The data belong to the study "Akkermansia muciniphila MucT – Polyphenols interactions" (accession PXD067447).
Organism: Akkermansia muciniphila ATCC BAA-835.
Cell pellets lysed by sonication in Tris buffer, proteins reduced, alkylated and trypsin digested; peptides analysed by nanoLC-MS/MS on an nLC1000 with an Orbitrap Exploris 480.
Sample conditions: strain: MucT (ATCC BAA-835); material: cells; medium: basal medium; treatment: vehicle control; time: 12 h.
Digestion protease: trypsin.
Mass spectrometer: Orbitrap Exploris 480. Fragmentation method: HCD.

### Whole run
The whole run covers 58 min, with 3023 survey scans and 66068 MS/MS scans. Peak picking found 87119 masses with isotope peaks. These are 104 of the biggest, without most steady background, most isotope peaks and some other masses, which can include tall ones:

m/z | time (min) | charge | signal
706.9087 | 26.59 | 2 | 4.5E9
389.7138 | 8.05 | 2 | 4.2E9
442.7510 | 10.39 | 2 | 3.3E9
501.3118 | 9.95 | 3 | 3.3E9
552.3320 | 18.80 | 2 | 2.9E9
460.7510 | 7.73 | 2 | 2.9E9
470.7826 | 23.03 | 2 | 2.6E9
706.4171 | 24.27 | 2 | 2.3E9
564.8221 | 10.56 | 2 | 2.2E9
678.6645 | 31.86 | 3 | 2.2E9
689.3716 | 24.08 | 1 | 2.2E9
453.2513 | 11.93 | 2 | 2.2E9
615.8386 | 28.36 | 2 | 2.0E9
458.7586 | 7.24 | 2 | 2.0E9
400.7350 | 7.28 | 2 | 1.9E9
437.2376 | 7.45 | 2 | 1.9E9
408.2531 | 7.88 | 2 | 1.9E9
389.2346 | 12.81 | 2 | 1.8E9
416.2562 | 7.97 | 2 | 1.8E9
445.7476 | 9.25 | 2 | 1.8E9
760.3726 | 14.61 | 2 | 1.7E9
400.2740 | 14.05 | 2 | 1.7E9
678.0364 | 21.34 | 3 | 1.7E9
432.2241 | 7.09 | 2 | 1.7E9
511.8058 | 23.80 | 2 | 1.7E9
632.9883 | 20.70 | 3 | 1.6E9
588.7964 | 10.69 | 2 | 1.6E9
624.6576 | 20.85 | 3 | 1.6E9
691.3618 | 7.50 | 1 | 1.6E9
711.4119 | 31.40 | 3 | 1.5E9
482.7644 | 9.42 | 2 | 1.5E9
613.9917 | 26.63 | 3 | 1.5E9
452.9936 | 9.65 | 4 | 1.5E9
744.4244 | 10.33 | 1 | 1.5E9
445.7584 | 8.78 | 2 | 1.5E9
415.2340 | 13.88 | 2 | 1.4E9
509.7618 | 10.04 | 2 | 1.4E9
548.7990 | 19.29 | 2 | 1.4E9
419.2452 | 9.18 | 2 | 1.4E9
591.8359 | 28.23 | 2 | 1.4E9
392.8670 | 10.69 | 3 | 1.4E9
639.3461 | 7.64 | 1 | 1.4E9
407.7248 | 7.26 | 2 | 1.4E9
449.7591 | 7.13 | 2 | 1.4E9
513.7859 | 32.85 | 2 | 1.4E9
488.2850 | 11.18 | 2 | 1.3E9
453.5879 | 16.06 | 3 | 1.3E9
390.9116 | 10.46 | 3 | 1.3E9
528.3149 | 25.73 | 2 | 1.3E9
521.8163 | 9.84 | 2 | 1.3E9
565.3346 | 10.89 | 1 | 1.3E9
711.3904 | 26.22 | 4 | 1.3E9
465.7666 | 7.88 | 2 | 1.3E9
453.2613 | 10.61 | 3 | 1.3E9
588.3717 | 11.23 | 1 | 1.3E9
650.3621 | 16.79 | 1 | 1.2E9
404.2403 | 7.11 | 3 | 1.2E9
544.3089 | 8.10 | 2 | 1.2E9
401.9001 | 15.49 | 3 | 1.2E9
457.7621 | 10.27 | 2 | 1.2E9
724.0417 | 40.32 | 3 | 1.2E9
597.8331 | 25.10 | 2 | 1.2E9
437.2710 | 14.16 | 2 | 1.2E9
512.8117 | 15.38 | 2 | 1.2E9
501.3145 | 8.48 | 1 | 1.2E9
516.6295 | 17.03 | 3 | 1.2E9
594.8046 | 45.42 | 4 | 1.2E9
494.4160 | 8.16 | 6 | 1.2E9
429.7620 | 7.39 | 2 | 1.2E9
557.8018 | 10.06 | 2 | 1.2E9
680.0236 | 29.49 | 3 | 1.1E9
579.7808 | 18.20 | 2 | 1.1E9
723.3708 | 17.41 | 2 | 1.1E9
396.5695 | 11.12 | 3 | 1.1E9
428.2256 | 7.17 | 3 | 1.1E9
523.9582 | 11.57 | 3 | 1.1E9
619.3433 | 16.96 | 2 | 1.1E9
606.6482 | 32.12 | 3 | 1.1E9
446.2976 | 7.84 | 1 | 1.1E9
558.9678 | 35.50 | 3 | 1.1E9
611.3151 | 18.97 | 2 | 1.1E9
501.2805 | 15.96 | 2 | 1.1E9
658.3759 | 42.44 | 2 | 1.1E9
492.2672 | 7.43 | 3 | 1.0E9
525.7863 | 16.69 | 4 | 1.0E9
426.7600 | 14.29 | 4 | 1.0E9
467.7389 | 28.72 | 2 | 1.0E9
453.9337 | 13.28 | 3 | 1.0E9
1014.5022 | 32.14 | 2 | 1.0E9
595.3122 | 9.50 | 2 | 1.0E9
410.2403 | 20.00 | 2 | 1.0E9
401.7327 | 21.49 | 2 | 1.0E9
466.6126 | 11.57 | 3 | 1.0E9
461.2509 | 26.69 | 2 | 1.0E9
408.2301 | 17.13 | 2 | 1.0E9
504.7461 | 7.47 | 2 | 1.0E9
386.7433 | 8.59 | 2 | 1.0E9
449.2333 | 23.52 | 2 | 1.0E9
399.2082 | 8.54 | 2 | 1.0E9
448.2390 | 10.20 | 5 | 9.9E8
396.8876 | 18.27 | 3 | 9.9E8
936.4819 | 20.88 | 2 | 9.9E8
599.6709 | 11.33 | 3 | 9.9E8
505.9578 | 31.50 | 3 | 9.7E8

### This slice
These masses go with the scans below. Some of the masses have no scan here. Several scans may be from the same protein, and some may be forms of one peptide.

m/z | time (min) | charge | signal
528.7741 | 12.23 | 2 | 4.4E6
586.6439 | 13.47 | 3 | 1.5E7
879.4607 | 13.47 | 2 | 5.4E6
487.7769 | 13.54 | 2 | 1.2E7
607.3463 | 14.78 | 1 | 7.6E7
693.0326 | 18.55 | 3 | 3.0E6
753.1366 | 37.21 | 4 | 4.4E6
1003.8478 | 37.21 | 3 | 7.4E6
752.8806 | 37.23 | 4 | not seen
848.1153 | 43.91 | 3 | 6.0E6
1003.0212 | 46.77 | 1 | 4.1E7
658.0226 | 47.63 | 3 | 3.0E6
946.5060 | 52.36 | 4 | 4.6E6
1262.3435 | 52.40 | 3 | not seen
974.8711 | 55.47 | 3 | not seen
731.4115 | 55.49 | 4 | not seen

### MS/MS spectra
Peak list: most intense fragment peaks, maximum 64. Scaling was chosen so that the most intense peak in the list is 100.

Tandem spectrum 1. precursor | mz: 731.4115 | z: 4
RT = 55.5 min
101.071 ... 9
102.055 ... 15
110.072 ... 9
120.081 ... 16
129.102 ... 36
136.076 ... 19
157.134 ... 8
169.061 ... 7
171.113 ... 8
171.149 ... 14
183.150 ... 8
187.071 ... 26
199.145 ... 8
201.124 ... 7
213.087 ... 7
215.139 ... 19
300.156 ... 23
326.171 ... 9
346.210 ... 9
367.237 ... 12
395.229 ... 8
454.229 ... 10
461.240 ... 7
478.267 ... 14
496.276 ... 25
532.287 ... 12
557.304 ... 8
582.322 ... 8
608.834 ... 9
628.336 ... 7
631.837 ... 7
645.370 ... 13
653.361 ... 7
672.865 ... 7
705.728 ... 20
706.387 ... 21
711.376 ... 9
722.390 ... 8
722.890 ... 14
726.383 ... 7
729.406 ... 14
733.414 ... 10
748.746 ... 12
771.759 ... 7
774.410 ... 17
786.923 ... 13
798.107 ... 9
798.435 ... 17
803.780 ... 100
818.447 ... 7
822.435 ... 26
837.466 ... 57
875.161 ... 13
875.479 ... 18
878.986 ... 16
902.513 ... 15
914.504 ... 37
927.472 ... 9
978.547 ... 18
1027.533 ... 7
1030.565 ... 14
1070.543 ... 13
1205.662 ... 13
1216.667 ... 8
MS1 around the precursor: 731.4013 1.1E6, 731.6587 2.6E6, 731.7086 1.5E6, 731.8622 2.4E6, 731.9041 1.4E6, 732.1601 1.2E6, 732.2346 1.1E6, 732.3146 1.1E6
Peak identities: 461.24 [y_4], 532.29 [y_5], 645.37 [y_6], 774.41 [y_7], 902.51 [y_8], 1030.57 [y_9], 1216.67 [y_11], 608.83 [y_11++], 672.87 [y_12++], 729.41 [y_13++], 786.92 [y_14++], 822.44 [y_15++], 878.99 [y_16++], 914.50 [y_17++], 978.55 [y_18++], 803.78 [y_22+++], 837.47 [y_23+++], 875.16 [y_24+++], 187.07 [b_2], 300.16 [b_3], 628.34 [y_6-NH3], 169.06 [b_2-H2O], 395.23 [b_4-H2O], 496.28 [b_5-H2O], 102.06 [a_1], 171.11 [int(GL)], 213.09 [int(PD)], 215.14 [int(LT)], 326.17 [int(PDL)], 454.23 [int(PDLQ)], 582.32 [int(PDLQK)], 653.36 [int(PDLQKA)], 101.07 [imm(Q)]
Peptide call: EGLLTPDLQKALADLQSVQKELAQASR (90%)
From: Uncharacterized protein (Amuc_0793, B2UQ92)

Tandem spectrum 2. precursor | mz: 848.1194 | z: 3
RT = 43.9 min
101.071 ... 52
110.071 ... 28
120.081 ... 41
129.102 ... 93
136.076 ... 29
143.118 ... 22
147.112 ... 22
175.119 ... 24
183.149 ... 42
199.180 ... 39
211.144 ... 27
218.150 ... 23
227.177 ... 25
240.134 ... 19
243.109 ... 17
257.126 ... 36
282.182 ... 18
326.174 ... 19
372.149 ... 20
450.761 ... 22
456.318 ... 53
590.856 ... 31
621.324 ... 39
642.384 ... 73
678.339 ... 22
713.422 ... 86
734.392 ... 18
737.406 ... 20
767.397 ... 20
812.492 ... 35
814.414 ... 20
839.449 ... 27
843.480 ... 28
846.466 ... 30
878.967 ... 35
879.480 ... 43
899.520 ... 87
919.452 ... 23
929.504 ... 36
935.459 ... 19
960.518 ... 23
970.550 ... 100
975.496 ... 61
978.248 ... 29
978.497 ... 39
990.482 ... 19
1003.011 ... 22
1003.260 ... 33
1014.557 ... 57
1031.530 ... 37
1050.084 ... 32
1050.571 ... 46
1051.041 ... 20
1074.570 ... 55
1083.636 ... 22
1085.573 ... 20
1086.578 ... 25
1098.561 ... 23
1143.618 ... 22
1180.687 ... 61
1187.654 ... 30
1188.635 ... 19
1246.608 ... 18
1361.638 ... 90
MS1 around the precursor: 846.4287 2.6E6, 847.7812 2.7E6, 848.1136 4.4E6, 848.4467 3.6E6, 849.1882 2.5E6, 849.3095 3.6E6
Peak identities: 147.11 [y_1], 456.32 [y_4], 846.47 [y_7], 975.50 [y_8], 1074.57 [y_9], 1187.65 [y_10], 1050.57 [y_18++], 243.11 [b_2], 734.39 [b_13++], 129.10 [y_1-H2O], 839.45 [b_15-H2O++], 101.07 [imm(Q)]
Peptide call: NQQAKLMGVQQQLVEMMQPIVK isolated at M+1 (90%)
From: Uncharacterized protein (Amuc_0793, B2UQ92)

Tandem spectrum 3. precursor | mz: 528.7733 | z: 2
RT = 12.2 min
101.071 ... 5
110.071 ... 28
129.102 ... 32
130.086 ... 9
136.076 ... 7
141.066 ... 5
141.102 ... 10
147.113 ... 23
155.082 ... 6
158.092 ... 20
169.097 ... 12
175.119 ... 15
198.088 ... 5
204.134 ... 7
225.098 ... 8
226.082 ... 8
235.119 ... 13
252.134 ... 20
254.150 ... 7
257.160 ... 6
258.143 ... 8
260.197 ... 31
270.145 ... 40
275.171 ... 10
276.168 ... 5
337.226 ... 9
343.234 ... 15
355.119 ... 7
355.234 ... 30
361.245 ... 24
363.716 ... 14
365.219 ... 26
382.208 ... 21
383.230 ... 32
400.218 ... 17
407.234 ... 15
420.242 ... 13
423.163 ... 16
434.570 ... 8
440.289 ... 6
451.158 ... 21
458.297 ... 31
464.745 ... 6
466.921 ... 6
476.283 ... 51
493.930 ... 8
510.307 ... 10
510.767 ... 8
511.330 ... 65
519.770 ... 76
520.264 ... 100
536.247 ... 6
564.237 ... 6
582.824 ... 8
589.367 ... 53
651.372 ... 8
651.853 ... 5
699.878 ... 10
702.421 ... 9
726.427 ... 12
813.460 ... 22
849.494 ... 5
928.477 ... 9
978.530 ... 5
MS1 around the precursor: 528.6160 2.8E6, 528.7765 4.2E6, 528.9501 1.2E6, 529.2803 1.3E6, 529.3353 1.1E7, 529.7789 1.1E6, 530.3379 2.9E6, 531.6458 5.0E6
Peak identities: 175.12 [y_1], 276.17 [y_2], 476.28 [y_4], 589.37 [y_5], 726.43 [y_6], 363.72 [y_6++], 813.46 [y_7], 407.23 [y_7++], 928.48 [y_8], 464.75 [y_8++], 158.09 [y_1-NH3], 226.08 [b_2-H2O], 451.16 [b_4-NH3], 564.24 [b_5-NH3], 101.07 [a_1], 519.77 [p-H2O++], 520.26 [p-NH3++], 225.10 [int(SH)], 110.07 [imm(H)]
Peptide call: QDSHLSLTR (99%)
From: Uncharacterized protein (Amuc_0793, B2UQ92)

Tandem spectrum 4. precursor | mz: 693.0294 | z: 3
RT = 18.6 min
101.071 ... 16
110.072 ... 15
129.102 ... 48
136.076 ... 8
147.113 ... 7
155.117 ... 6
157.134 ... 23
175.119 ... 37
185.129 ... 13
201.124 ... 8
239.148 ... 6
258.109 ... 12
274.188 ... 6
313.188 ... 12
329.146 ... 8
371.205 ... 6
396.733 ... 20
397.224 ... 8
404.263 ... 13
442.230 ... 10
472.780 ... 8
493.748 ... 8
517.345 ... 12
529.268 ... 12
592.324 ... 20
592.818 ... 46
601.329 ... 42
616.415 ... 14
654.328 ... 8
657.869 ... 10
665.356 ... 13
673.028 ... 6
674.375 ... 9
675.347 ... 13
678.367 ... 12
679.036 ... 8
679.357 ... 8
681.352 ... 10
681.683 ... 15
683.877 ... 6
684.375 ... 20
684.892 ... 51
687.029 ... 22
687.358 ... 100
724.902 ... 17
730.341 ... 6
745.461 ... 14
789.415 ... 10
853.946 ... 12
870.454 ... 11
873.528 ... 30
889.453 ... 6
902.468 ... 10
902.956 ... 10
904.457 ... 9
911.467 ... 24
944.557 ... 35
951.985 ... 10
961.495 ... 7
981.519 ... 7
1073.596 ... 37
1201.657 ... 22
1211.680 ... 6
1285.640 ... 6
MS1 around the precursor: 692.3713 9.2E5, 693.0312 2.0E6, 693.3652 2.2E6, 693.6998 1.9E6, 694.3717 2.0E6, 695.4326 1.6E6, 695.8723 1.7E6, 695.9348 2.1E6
Peak identities: 175.12 [y_1], 396.73 [y_6++], 674.38 [y_12++], 724.90 [y_13++], 789.42 [y_14++], 853.95 [y_15++], 911.47 [y_16++], 371.21 [b_3], 730.34 [b_6], 493.75 [b_9++], 529.27 [b_10++], 1285.64 [b_12], 870.45 [b_16++], 951.99 [b_17++], 904.46 [y_7-NH3], 1073.60 [y_9-H2O], 902.47 [y_16-H2O++], 902.96 [y_16-NH3++], 239.15 [b_2-NH3], 687.03 [p-H2O+++], 687.36 [p-NH3+++], 101.07 [imm(Q)], 136.08 [imm(Y)]
Peptide call: VRDEETGKAAVEQIGRYR (99%)
From: Uncharacterized protein (Amuc_0793, B2UQ92)

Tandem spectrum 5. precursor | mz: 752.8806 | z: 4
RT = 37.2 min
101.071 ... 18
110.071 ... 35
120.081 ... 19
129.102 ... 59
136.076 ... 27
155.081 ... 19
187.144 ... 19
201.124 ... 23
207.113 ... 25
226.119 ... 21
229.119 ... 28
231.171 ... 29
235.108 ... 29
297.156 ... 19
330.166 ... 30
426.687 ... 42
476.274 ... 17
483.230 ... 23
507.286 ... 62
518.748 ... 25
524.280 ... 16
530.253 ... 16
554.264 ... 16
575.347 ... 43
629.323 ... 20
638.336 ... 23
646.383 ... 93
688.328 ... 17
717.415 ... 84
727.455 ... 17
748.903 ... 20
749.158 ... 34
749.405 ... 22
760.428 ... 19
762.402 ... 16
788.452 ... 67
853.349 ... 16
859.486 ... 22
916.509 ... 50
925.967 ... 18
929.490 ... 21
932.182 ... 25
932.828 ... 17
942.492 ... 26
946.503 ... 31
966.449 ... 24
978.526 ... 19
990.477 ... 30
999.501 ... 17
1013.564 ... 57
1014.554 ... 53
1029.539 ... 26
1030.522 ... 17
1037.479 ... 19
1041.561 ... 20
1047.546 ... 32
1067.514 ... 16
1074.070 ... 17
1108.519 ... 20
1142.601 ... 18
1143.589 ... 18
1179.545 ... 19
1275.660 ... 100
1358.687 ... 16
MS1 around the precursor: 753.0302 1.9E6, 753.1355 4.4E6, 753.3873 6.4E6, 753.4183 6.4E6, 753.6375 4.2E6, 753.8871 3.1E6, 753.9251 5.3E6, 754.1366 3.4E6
Peak identities: 476.27 [y_4], 575.35 [y_5], 646.38 [y_6], 717.42 [y_7], 788.45 [y_8], 859.49 [y_9], 916.51 [y_10], 1013.56 [y_11], 507.29 [y_11++], 1142.60 [y_12], 629.32 [y_13++], 1358.69 [y_14], 978.53 [y_20++], 129.10 [y_1-H2O], 226.12 [int(PGA)], 297.16 [int(PGAA)], 330.17 [int(VET)], 101.07 [imm(Q)], 110.07 [imm(H)]
Peptide call: (pyro)-QSVASM(ox)HEIAAALDKVTDEPGAAAAVETVK (85%)
From: Uncharacterized protein (Amuc_0793, B2UQ92)

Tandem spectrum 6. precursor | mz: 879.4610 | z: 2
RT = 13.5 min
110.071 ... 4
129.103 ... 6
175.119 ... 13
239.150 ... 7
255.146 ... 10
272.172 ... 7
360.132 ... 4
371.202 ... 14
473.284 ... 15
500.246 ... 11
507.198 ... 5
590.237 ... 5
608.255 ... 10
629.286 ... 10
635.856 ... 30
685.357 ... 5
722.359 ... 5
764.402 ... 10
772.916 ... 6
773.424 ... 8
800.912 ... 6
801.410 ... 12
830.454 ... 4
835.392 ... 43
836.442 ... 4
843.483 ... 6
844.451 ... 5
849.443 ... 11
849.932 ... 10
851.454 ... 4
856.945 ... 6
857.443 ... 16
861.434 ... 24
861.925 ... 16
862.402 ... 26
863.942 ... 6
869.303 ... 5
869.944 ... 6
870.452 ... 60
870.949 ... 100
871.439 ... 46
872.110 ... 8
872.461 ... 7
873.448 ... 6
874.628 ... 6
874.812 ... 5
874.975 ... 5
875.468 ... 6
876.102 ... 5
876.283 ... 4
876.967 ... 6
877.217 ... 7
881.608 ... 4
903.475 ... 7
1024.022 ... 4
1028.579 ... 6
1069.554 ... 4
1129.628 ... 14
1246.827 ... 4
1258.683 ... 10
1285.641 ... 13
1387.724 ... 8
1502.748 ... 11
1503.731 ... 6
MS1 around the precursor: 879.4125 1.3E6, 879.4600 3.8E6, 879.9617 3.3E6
Against scan 4, this peptide measures about 319.16 Da lighter. Shared peaks include that scan's b_3, b_12 and y_1.
Peak identities: 175.12 [y_1], 473.28 [y_4], 843.48 [y_8], 1028.58 [y_10], 1129.63 [y_11], 1258.68 [y_12], 1387.72 [y_13], 1502.75 [y_14], 371.20 [b_3], 500.25 [b_4], 629.29 [b_5], 1285.64 [b_12], 685.36 [y_13-H2O++], 239.15 [b_2-NH3], 870.45 [p-H2O++], 870.95 [p-NH3++]
Peptide call: VRDEETGKAAVEQIGR (99%)
From: Uncharacterized protein (Amuc_0793, B2UQ92)

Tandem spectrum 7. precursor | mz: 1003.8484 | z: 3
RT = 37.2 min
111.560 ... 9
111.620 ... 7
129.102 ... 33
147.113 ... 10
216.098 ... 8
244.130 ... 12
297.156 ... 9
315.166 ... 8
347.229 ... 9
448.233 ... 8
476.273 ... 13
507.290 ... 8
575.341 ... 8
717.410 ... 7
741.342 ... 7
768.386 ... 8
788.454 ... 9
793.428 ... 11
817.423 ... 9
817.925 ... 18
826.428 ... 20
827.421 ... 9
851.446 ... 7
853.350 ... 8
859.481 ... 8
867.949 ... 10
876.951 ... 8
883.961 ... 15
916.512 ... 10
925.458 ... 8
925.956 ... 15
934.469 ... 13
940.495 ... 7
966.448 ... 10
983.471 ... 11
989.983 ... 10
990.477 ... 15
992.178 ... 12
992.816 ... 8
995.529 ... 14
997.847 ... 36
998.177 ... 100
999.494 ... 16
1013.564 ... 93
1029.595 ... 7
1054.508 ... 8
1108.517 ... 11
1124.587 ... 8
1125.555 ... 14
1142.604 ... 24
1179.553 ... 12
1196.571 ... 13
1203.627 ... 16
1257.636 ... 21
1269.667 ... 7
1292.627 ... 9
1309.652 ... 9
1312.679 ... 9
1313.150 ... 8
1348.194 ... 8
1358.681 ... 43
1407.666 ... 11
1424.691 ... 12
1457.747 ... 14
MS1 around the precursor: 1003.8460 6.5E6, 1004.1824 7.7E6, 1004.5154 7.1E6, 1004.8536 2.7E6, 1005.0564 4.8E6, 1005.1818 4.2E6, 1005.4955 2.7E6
Compared with scan 5, the neutral mass is about 1.03 Da heavier. Recurring here: scan 5's y_7, y_8, y_9, y_10, y_11, y_11++, y_12 and y_14.
Peak identities: 147.11 [y_1], 347.23 [y_3], 476.27 [y_4], 575.34 [y_5], 717.41 [y_7], 788.45 [y_8], 859.48 [y_9], 916.51 [y_10], 1013.56 [y_11], 507.29 [y_11++], 1142.60 [y_12], 1257.64 [y_13], 1358.68 [y_14], 1457.75 [y_15], 793.43 [y_16++], 1203.63 [y_24++], 1312.68 [y_26++], 1348.19 [y_27++], 216.10 [b_2], 315.17 [b_3], 741.34 [b_7], 983.47 [b_9], 1054.51 [b_10], 1125.56 [b_11], 1196.57 [b_12], 1309.65 [b_13], 1424.69 [b_14], 826.43 [b_16++], 876.95 [b_17++], 934.47 [b_18++], 129.10 [y_1-H2O], 1124.59 [y_12-H2O], 297.16 [b_3-H2O], 853.35 [b_8-NH3], 966.45 [b_9-NH3], 1108.52 [b_11-NH3], 1179.55 [b_12-NH3], 1292.63 [b_13-NH3], 1407.67 [b_14-NH3], 768.39 [b_15-NH3++], 817.42 [b_16-H2O++], 817.93 [b_16-NH3++], 867.95 [b_17-H2O++], 925.46 [b_18-H2O++], 925.96 [b_18-NH3++], 989.98 [b_19-H2O++], 990.48 [b_19-NH3++], 997.85 [p-H2O+++], 998.18 [p-NH3+++], 244.13 [int(DK)]
Peptide call: QSVASMHEIAAALDKVTDEPGAAAAVETVK (99%)
From: Uncharacterized protein (Amuc_0793, B2UQ92)

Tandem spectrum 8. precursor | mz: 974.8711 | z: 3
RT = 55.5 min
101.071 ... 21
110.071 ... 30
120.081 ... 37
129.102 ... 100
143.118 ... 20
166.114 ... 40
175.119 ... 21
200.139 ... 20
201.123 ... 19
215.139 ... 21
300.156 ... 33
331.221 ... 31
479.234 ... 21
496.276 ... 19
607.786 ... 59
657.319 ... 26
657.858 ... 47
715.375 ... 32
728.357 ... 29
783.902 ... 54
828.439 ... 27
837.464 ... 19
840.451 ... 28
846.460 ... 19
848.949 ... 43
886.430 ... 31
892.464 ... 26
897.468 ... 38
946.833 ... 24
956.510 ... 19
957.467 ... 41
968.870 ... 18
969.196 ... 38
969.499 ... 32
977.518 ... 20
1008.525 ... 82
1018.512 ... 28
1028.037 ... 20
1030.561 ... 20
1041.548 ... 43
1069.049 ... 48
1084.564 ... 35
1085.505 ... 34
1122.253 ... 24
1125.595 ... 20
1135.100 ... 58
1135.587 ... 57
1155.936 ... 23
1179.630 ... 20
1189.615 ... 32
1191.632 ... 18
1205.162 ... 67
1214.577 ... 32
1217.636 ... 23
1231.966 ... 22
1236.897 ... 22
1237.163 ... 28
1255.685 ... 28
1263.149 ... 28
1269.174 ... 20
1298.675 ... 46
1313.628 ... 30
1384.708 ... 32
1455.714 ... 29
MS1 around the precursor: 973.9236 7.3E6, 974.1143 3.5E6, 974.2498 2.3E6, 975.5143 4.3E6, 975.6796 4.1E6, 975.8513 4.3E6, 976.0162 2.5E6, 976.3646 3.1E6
Peak identities: 175.12 [y_1], 1030.56 [y_9], 1205.16 [y_22++], 1255.69 [y_23++], 300.16 [b_3], 496.28 [b_5-H2O], 968.87 [p-H2O+++], 969.20 [p-NH3+++], 101.07 [imm(Q)]
Peptide call: EGLLTPDLQKALADLQSVQKELAQASR (60%)
From: Uncharacterized protein (Amuc_0793, B2UQ92), if the peptide is right

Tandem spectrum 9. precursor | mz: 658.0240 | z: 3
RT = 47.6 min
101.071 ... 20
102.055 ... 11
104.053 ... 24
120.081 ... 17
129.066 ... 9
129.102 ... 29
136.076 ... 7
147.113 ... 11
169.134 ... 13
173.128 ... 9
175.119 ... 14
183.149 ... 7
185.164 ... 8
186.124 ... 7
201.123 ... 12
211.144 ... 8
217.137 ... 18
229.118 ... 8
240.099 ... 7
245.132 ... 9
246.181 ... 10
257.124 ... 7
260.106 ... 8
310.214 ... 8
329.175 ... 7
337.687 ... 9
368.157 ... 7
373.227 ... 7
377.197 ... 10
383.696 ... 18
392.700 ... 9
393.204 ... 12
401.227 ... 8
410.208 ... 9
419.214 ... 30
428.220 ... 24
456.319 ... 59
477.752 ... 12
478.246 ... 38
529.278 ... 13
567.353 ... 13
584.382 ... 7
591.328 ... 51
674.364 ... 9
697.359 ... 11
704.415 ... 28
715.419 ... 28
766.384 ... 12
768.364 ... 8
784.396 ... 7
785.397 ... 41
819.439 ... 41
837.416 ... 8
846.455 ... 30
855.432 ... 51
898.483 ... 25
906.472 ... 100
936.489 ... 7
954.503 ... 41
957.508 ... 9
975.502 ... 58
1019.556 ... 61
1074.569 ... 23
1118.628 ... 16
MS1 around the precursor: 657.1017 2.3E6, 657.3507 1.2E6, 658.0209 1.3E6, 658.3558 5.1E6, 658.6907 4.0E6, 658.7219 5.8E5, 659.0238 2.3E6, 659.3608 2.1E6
Peak identities: 147.11 [y_1], 246.18 [y_2], 456.32 [y_4], 584.38 [y_5], 715.42 [y_6], 846.46 [y_7], 975.50 [y_8], 1074.57 [y_9], 245.13 [b_2], 401.23 [b_4], 529.28 [b_5], 785.40 [b_7], 898.48 [b_8], 129.10 [y_1-H2O], 567.35 [y_5-NH3], 768.36 [b_7-NH3], 217.14 [a_2], 373.23 [a_4], 310.21 [int(PIV)], 101.07 [imm(Q)], 102.06 [imm(E)], 104.05 [imm(M)]
Peptide call: LMGVQQQLVEMMQPIVK (90%)
From: Uncharacterized protein (Amuc_0793, B2UQ92)

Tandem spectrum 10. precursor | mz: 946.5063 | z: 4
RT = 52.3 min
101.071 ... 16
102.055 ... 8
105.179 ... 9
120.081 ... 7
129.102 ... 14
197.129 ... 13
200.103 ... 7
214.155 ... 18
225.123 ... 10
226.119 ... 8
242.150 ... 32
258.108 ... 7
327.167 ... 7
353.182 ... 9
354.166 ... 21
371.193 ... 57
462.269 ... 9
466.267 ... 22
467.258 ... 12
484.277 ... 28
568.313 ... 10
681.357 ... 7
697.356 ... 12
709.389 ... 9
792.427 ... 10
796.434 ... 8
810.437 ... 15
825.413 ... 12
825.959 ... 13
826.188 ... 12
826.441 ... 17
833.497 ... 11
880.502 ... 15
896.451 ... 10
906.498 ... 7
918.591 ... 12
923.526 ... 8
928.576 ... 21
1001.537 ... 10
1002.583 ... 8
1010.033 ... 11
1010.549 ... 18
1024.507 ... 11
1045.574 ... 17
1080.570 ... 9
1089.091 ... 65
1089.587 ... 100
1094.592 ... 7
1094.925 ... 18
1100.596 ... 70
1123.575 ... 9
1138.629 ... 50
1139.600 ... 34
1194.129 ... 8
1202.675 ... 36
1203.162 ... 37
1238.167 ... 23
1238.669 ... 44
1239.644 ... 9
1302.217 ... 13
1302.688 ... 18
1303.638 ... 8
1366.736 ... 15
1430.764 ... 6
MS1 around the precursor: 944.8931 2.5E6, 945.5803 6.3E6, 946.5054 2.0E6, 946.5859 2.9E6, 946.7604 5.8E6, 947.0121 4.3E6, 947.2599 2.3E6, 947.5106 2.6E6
Peak identities: 462.27 [y_4], 1002.58 [y_9], 880.50 [y_16++], 1010.03 [y_18++], 1045.57 [y_19++], 1089.09 [y_20++], 1138.63 [y_21++], 1238.17 [y_23++], 1302.22 [y_24++], 1366.74 [y_25++], 1430.76 [y_26++], 1100.60 [y_31+++], 242.15 [b_2], 371.19 [b_3], 484.28 [b_4], 709.39 [b_7], 810.44 [b_8], 923.53 [b_9], 1001.54 [y_18-NH3++], 1080.57 [y_20-NH3++], 1194.13 [y_22-NH3++], 225.12 [b_2-NH3], 353.18 [b_3-H2O], 354.17 [b_3-NH3], 466.27 [b_4-H2O], 467.26 [b_4-NH3], 792.43 [b_8-H2O], 906.50 [b_9-NH3], 101.07 [a_1], 214.16 [a_2], 200.10 [int(QA)], 226.12 [int(PGA)], 258.11 [int(QE)], 327.17 [int(PGAT)], 568.31 [int(PGATLQ)], 102.06 [imm(E)], 1089.59 [y_20++ M+1], 1238.67 [y_23++ M+1]
Peptide call: QLELPGATLQEQAQVSAQMTEAQKISGELIKSLSR (90%)
From: Uncharacterized protein (Amuc_0793, B2UQ92)

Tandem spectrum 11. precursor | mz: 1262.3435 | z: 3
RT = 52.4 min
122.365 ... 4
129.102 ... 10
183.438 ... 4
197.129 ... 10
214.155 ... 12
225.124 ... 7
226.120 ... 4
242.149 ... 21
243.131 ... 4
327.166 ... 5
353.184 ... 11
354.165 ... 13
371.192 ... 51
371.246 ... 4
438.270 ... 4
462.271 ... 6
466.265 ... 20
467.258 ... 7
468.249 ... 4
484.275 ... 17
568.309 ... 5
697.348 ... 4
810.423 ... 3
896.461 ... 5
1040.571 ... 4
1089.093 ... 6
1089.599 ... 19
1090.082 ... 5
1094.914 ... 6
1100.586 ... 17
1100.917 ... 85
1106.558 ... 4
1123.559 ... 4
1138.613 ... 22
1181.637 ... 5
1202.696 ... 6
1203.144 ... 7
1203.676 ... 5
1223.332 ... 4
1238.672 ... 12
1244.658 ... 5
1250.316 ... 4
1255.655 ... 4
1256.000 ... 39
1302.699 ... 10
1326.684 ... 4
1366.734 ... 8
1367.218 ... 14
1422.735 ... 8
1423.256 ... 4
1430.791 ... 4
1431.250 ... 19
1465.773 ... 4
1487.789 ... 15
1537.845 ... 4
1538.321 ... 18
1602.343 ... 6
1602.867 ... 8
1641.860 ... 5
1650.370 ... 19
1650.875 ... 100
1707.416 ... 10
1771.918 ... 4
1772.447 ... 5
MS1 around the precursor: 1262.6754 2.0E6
Peak identities: 462.27 [y_4], 1202.70 [y_11], 1089.09 [y_20++], 1138.61 [y_21++], 1203.14 [y_22++], 1238.67 [y_23++], 1302.70 [y_24++], 1367.22 [y_25++], 1431.25 [y_26++], 1487.79 [y_27++], 1538.32 [y_28++], 1602.34 [y_30++], 1650.88 [y_31++], 1707.42 [y_32++], 1771.92 [y_33++], 242.15 [b_2], 371.19 [b_3], 484.28 [b_4], 1422.74 [y_26-NH3++], 1641.86 [y_31-H2O++], 225.12 [b_2-NH3], 353.18 [b_3-H2O], 354.17 [b_3-NH3], 466.27 [b_4-H2O], 467.26 [b_4-NH3], 214.16 [a_2], 1256.00 [p-H2O+++], 226.12 [int(PGA)], 327.17 [int(PGAT)], 568.31 [int(PGATLQ)], 1089.60 [y_20++ M+1]
Peptide call: QLELPGATLQEQAQ(deam)VSAQMTEAQKISGELIKSLSR isolated at M+1 (85%)
From: Uncharacterized protein (Amuc_0793, B2UQ92)

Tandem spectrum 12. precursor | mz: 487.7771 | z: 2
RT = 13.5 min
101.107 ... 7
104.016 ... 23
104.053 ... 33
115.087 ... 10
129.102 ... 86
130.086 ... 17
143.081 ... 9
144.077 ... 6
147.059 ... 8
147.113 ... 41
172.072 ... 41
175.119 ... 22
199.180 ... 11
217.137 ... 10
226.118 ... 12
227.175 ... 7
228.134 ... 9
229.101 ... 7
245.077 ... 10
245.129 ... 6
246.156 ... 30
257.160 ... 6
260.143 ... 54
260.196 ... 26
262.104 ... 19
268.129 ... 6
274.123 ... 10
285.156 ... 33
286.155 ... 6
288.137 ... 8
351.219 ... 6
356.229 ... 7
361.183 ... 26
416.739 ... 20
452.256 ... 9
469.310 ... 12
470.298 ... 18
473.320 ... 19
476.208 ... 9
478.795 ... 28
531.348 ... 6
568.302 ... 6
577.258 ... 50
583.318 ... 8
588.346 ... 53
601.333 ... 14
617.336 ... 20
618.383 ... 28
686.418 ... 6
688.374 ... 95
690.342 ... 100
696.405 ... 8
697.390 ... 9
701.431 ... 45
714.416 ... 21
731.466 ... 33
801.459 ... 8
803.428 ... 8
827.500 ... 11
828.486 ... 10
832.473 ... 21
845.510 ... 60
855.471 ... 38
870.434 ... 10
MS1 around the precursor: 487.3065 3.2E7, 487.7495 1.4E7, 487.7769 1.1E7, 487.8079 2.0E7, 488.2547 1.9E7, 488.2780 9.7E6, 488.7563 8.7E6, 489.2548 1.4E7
Peak identities: 147.11 [y_1], 473.32 [y_4], 588.35 [y_5], 701.43 [y_6], 351.22 [y_6++], 832.47 [y_7], 416.74 [y_7++], 452.26 [y_8++], 143.08 [b_2], 274.12 [b_3], 129.10 [y_1-H2O], 130.09 [y_1-NH3], 115.09 [a_2], 101.11 [imm(K)], 104.05 [imm(M)]
Peptide call: AAMLDVARK (99%)
From: Uncharacterized protein (Amuc_0793, B2UQ92)
Apparently also in the isolation window: KNLSGTILK [z=2] - 260.20 [y_2], 356.23 [b_3], 531.35 [y_5], 601.33 [b_6], 618.38 [y_6], 714.42 [b_7], 731.47 [y_7], 827.50 [b_8], 845.51 [y_8]

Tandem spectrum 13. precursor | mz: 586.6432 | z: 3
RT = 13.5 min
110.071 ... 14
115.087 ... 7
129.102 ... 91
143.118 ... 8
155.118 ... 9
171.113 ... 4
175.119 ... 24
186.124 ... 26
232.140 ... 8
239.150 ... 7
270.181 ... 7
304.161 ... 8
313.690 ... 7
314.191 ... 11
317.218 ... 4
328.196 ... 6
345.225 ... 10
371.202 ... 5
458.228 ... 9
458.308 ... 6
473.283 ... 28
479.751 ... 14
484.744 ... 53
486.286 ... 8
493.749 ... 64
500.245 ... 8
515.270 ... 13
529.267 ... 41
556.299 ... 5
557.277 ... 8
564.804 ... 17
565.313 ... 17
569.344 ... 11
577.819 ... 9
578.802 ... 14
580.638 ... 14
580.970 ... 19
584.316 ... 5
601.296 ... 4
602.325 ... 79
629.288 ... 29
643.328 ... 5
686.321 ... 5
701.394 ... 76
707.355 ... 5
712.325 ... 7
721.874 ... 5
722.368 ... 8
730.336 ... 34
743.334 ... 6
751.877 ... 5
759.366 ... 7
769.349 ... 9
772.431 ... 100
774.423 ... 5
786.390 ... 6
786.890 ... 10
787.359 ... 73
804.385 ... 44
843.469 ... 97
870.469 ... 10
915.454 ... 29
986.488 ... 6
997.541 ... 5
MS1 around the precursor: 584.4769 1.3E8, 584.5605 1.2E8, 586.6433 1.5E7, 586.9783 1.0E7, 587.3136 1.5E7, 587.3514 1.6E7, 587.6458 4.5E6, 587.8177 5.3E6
Same neutral mass as scan 6, in a different charge state and at about the same time. Recurring here: that scan's b_3, b_4, b_5, y_1, y_4 and y_8.
Peak identities: 175.12 [y_1], 232.14 [y_2], 345.23 [y_3], 473.28 [y_4], 602.33 [y_5], 701.39 [y_6], 772.43 [y_7], 843.47 [y_8], 486.29 [y_9++], 751.88 [y_14++], 371.20 [b_3], 500.25 [b_4], 629.29 [b_5], 730.34 [b_6], 787.36 [b_7], 915.45 [b_8], 458.23 [b_8++], 986.49 [b_9], 493.75 [b_9++], 529.27 [b_10++], 578.80 [b_11++], 643.33 [b_12++], 707.36 [b_13++], 328.20 [y_3-NH3], 584.32 [y_5-H2O], 239.15 [b_2-NH3], 712.33 [b_6-H2O], 769.35 [b_7-H2O], 484.74 [b_9-H2O++], 601.30 [a_5], 759.37 [a_7], 580.64 [p-H2O+++], 580.97 [p-NH3+++], 143.12 [int(AV-CO)], 171.11 [int(AV)], 186.12 [int(GK)]
Peptide call: VRDEETGKAAVEQIGR (99%)
From: Uncharacterized protein (Amuc_0793, B2UQ92)

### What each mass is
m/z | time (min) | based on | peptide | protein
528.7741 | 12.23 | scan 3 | QDSHLSLTR | Uncharacterized protein (B2UQ92)
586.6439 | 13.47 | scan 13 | VRDEETGKAAVEQIGR | Uncharacterized protein (B2UQ92)
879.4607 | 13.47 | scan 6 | VRDEETGKAAVEQIGR | Uncharacterized protein (B2UQ92)
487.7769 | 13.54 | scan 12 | AAMLDVARK | Uncharacterized protein (B2UQ92)
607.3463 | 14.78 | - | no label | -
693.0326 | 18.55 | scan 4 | VRDEETGKAAVEQIGRYR | Uncharacterized protein (B2UQ92)
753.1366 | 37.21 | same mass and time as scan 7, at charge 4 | QSVASMHEIAAALDKVTDEPGAAAAVETVK | Uncharacterized protein (B2UQ92)
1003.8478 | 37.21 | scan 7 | QSVASMHEIAAALDKVTDEPGAAAAVETVK | Uncharacterized protein (B2UQ92)
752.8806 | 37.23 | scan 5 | (pyro)-QSVASM(ox)HEIAAALDKVTDEPGAAAAVETVK | Uncharacterized protein (B2UQ92)
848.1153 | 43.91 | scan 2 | NQQAKLMGVQQQLVEMMQPIVK isolated at M+1 | Uncharacterized protein (B2UQ92)
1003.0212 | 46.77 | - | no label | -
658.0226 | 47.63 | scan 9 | LMGVQQQLVEMMQPIVK | Uncharacterized protein (B2UQ92)
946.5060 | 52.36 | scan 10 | QLELPGATLQEQAQVSAQMTEAQKISGELIKSLSR | Uncharacterized protein (B2UQ92)
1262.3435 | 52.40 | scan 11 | QLELPGATLQEQAQ(deam)VSAQMTEAQKISGELIKSLSR isolated at M+1 | Uncharacterized protein (B2UQ92)
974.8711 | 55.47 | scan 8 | EGLLTPDLQKALADLQSVQKELAQASR (uncertain) | Uncharacterized protein (B2UQ92), if the peptide is right
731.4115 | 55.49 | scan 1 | EGLLTPDLQKALADLQSVQKELAQASR | Uncharacterized protein (B2UQ92)

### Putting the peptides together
- Scans 1, 2, 3, 4, 5, 6, 7, 9, 10, 11, 12 and 13: 9 peptides of Uncharacterized protein (Amuc_0793, B2UQ92). These scans cover residues 23-61, 74-108, 112-138, 177-203 and 213-234 of its 272 residues. Scan 8 may belong here too.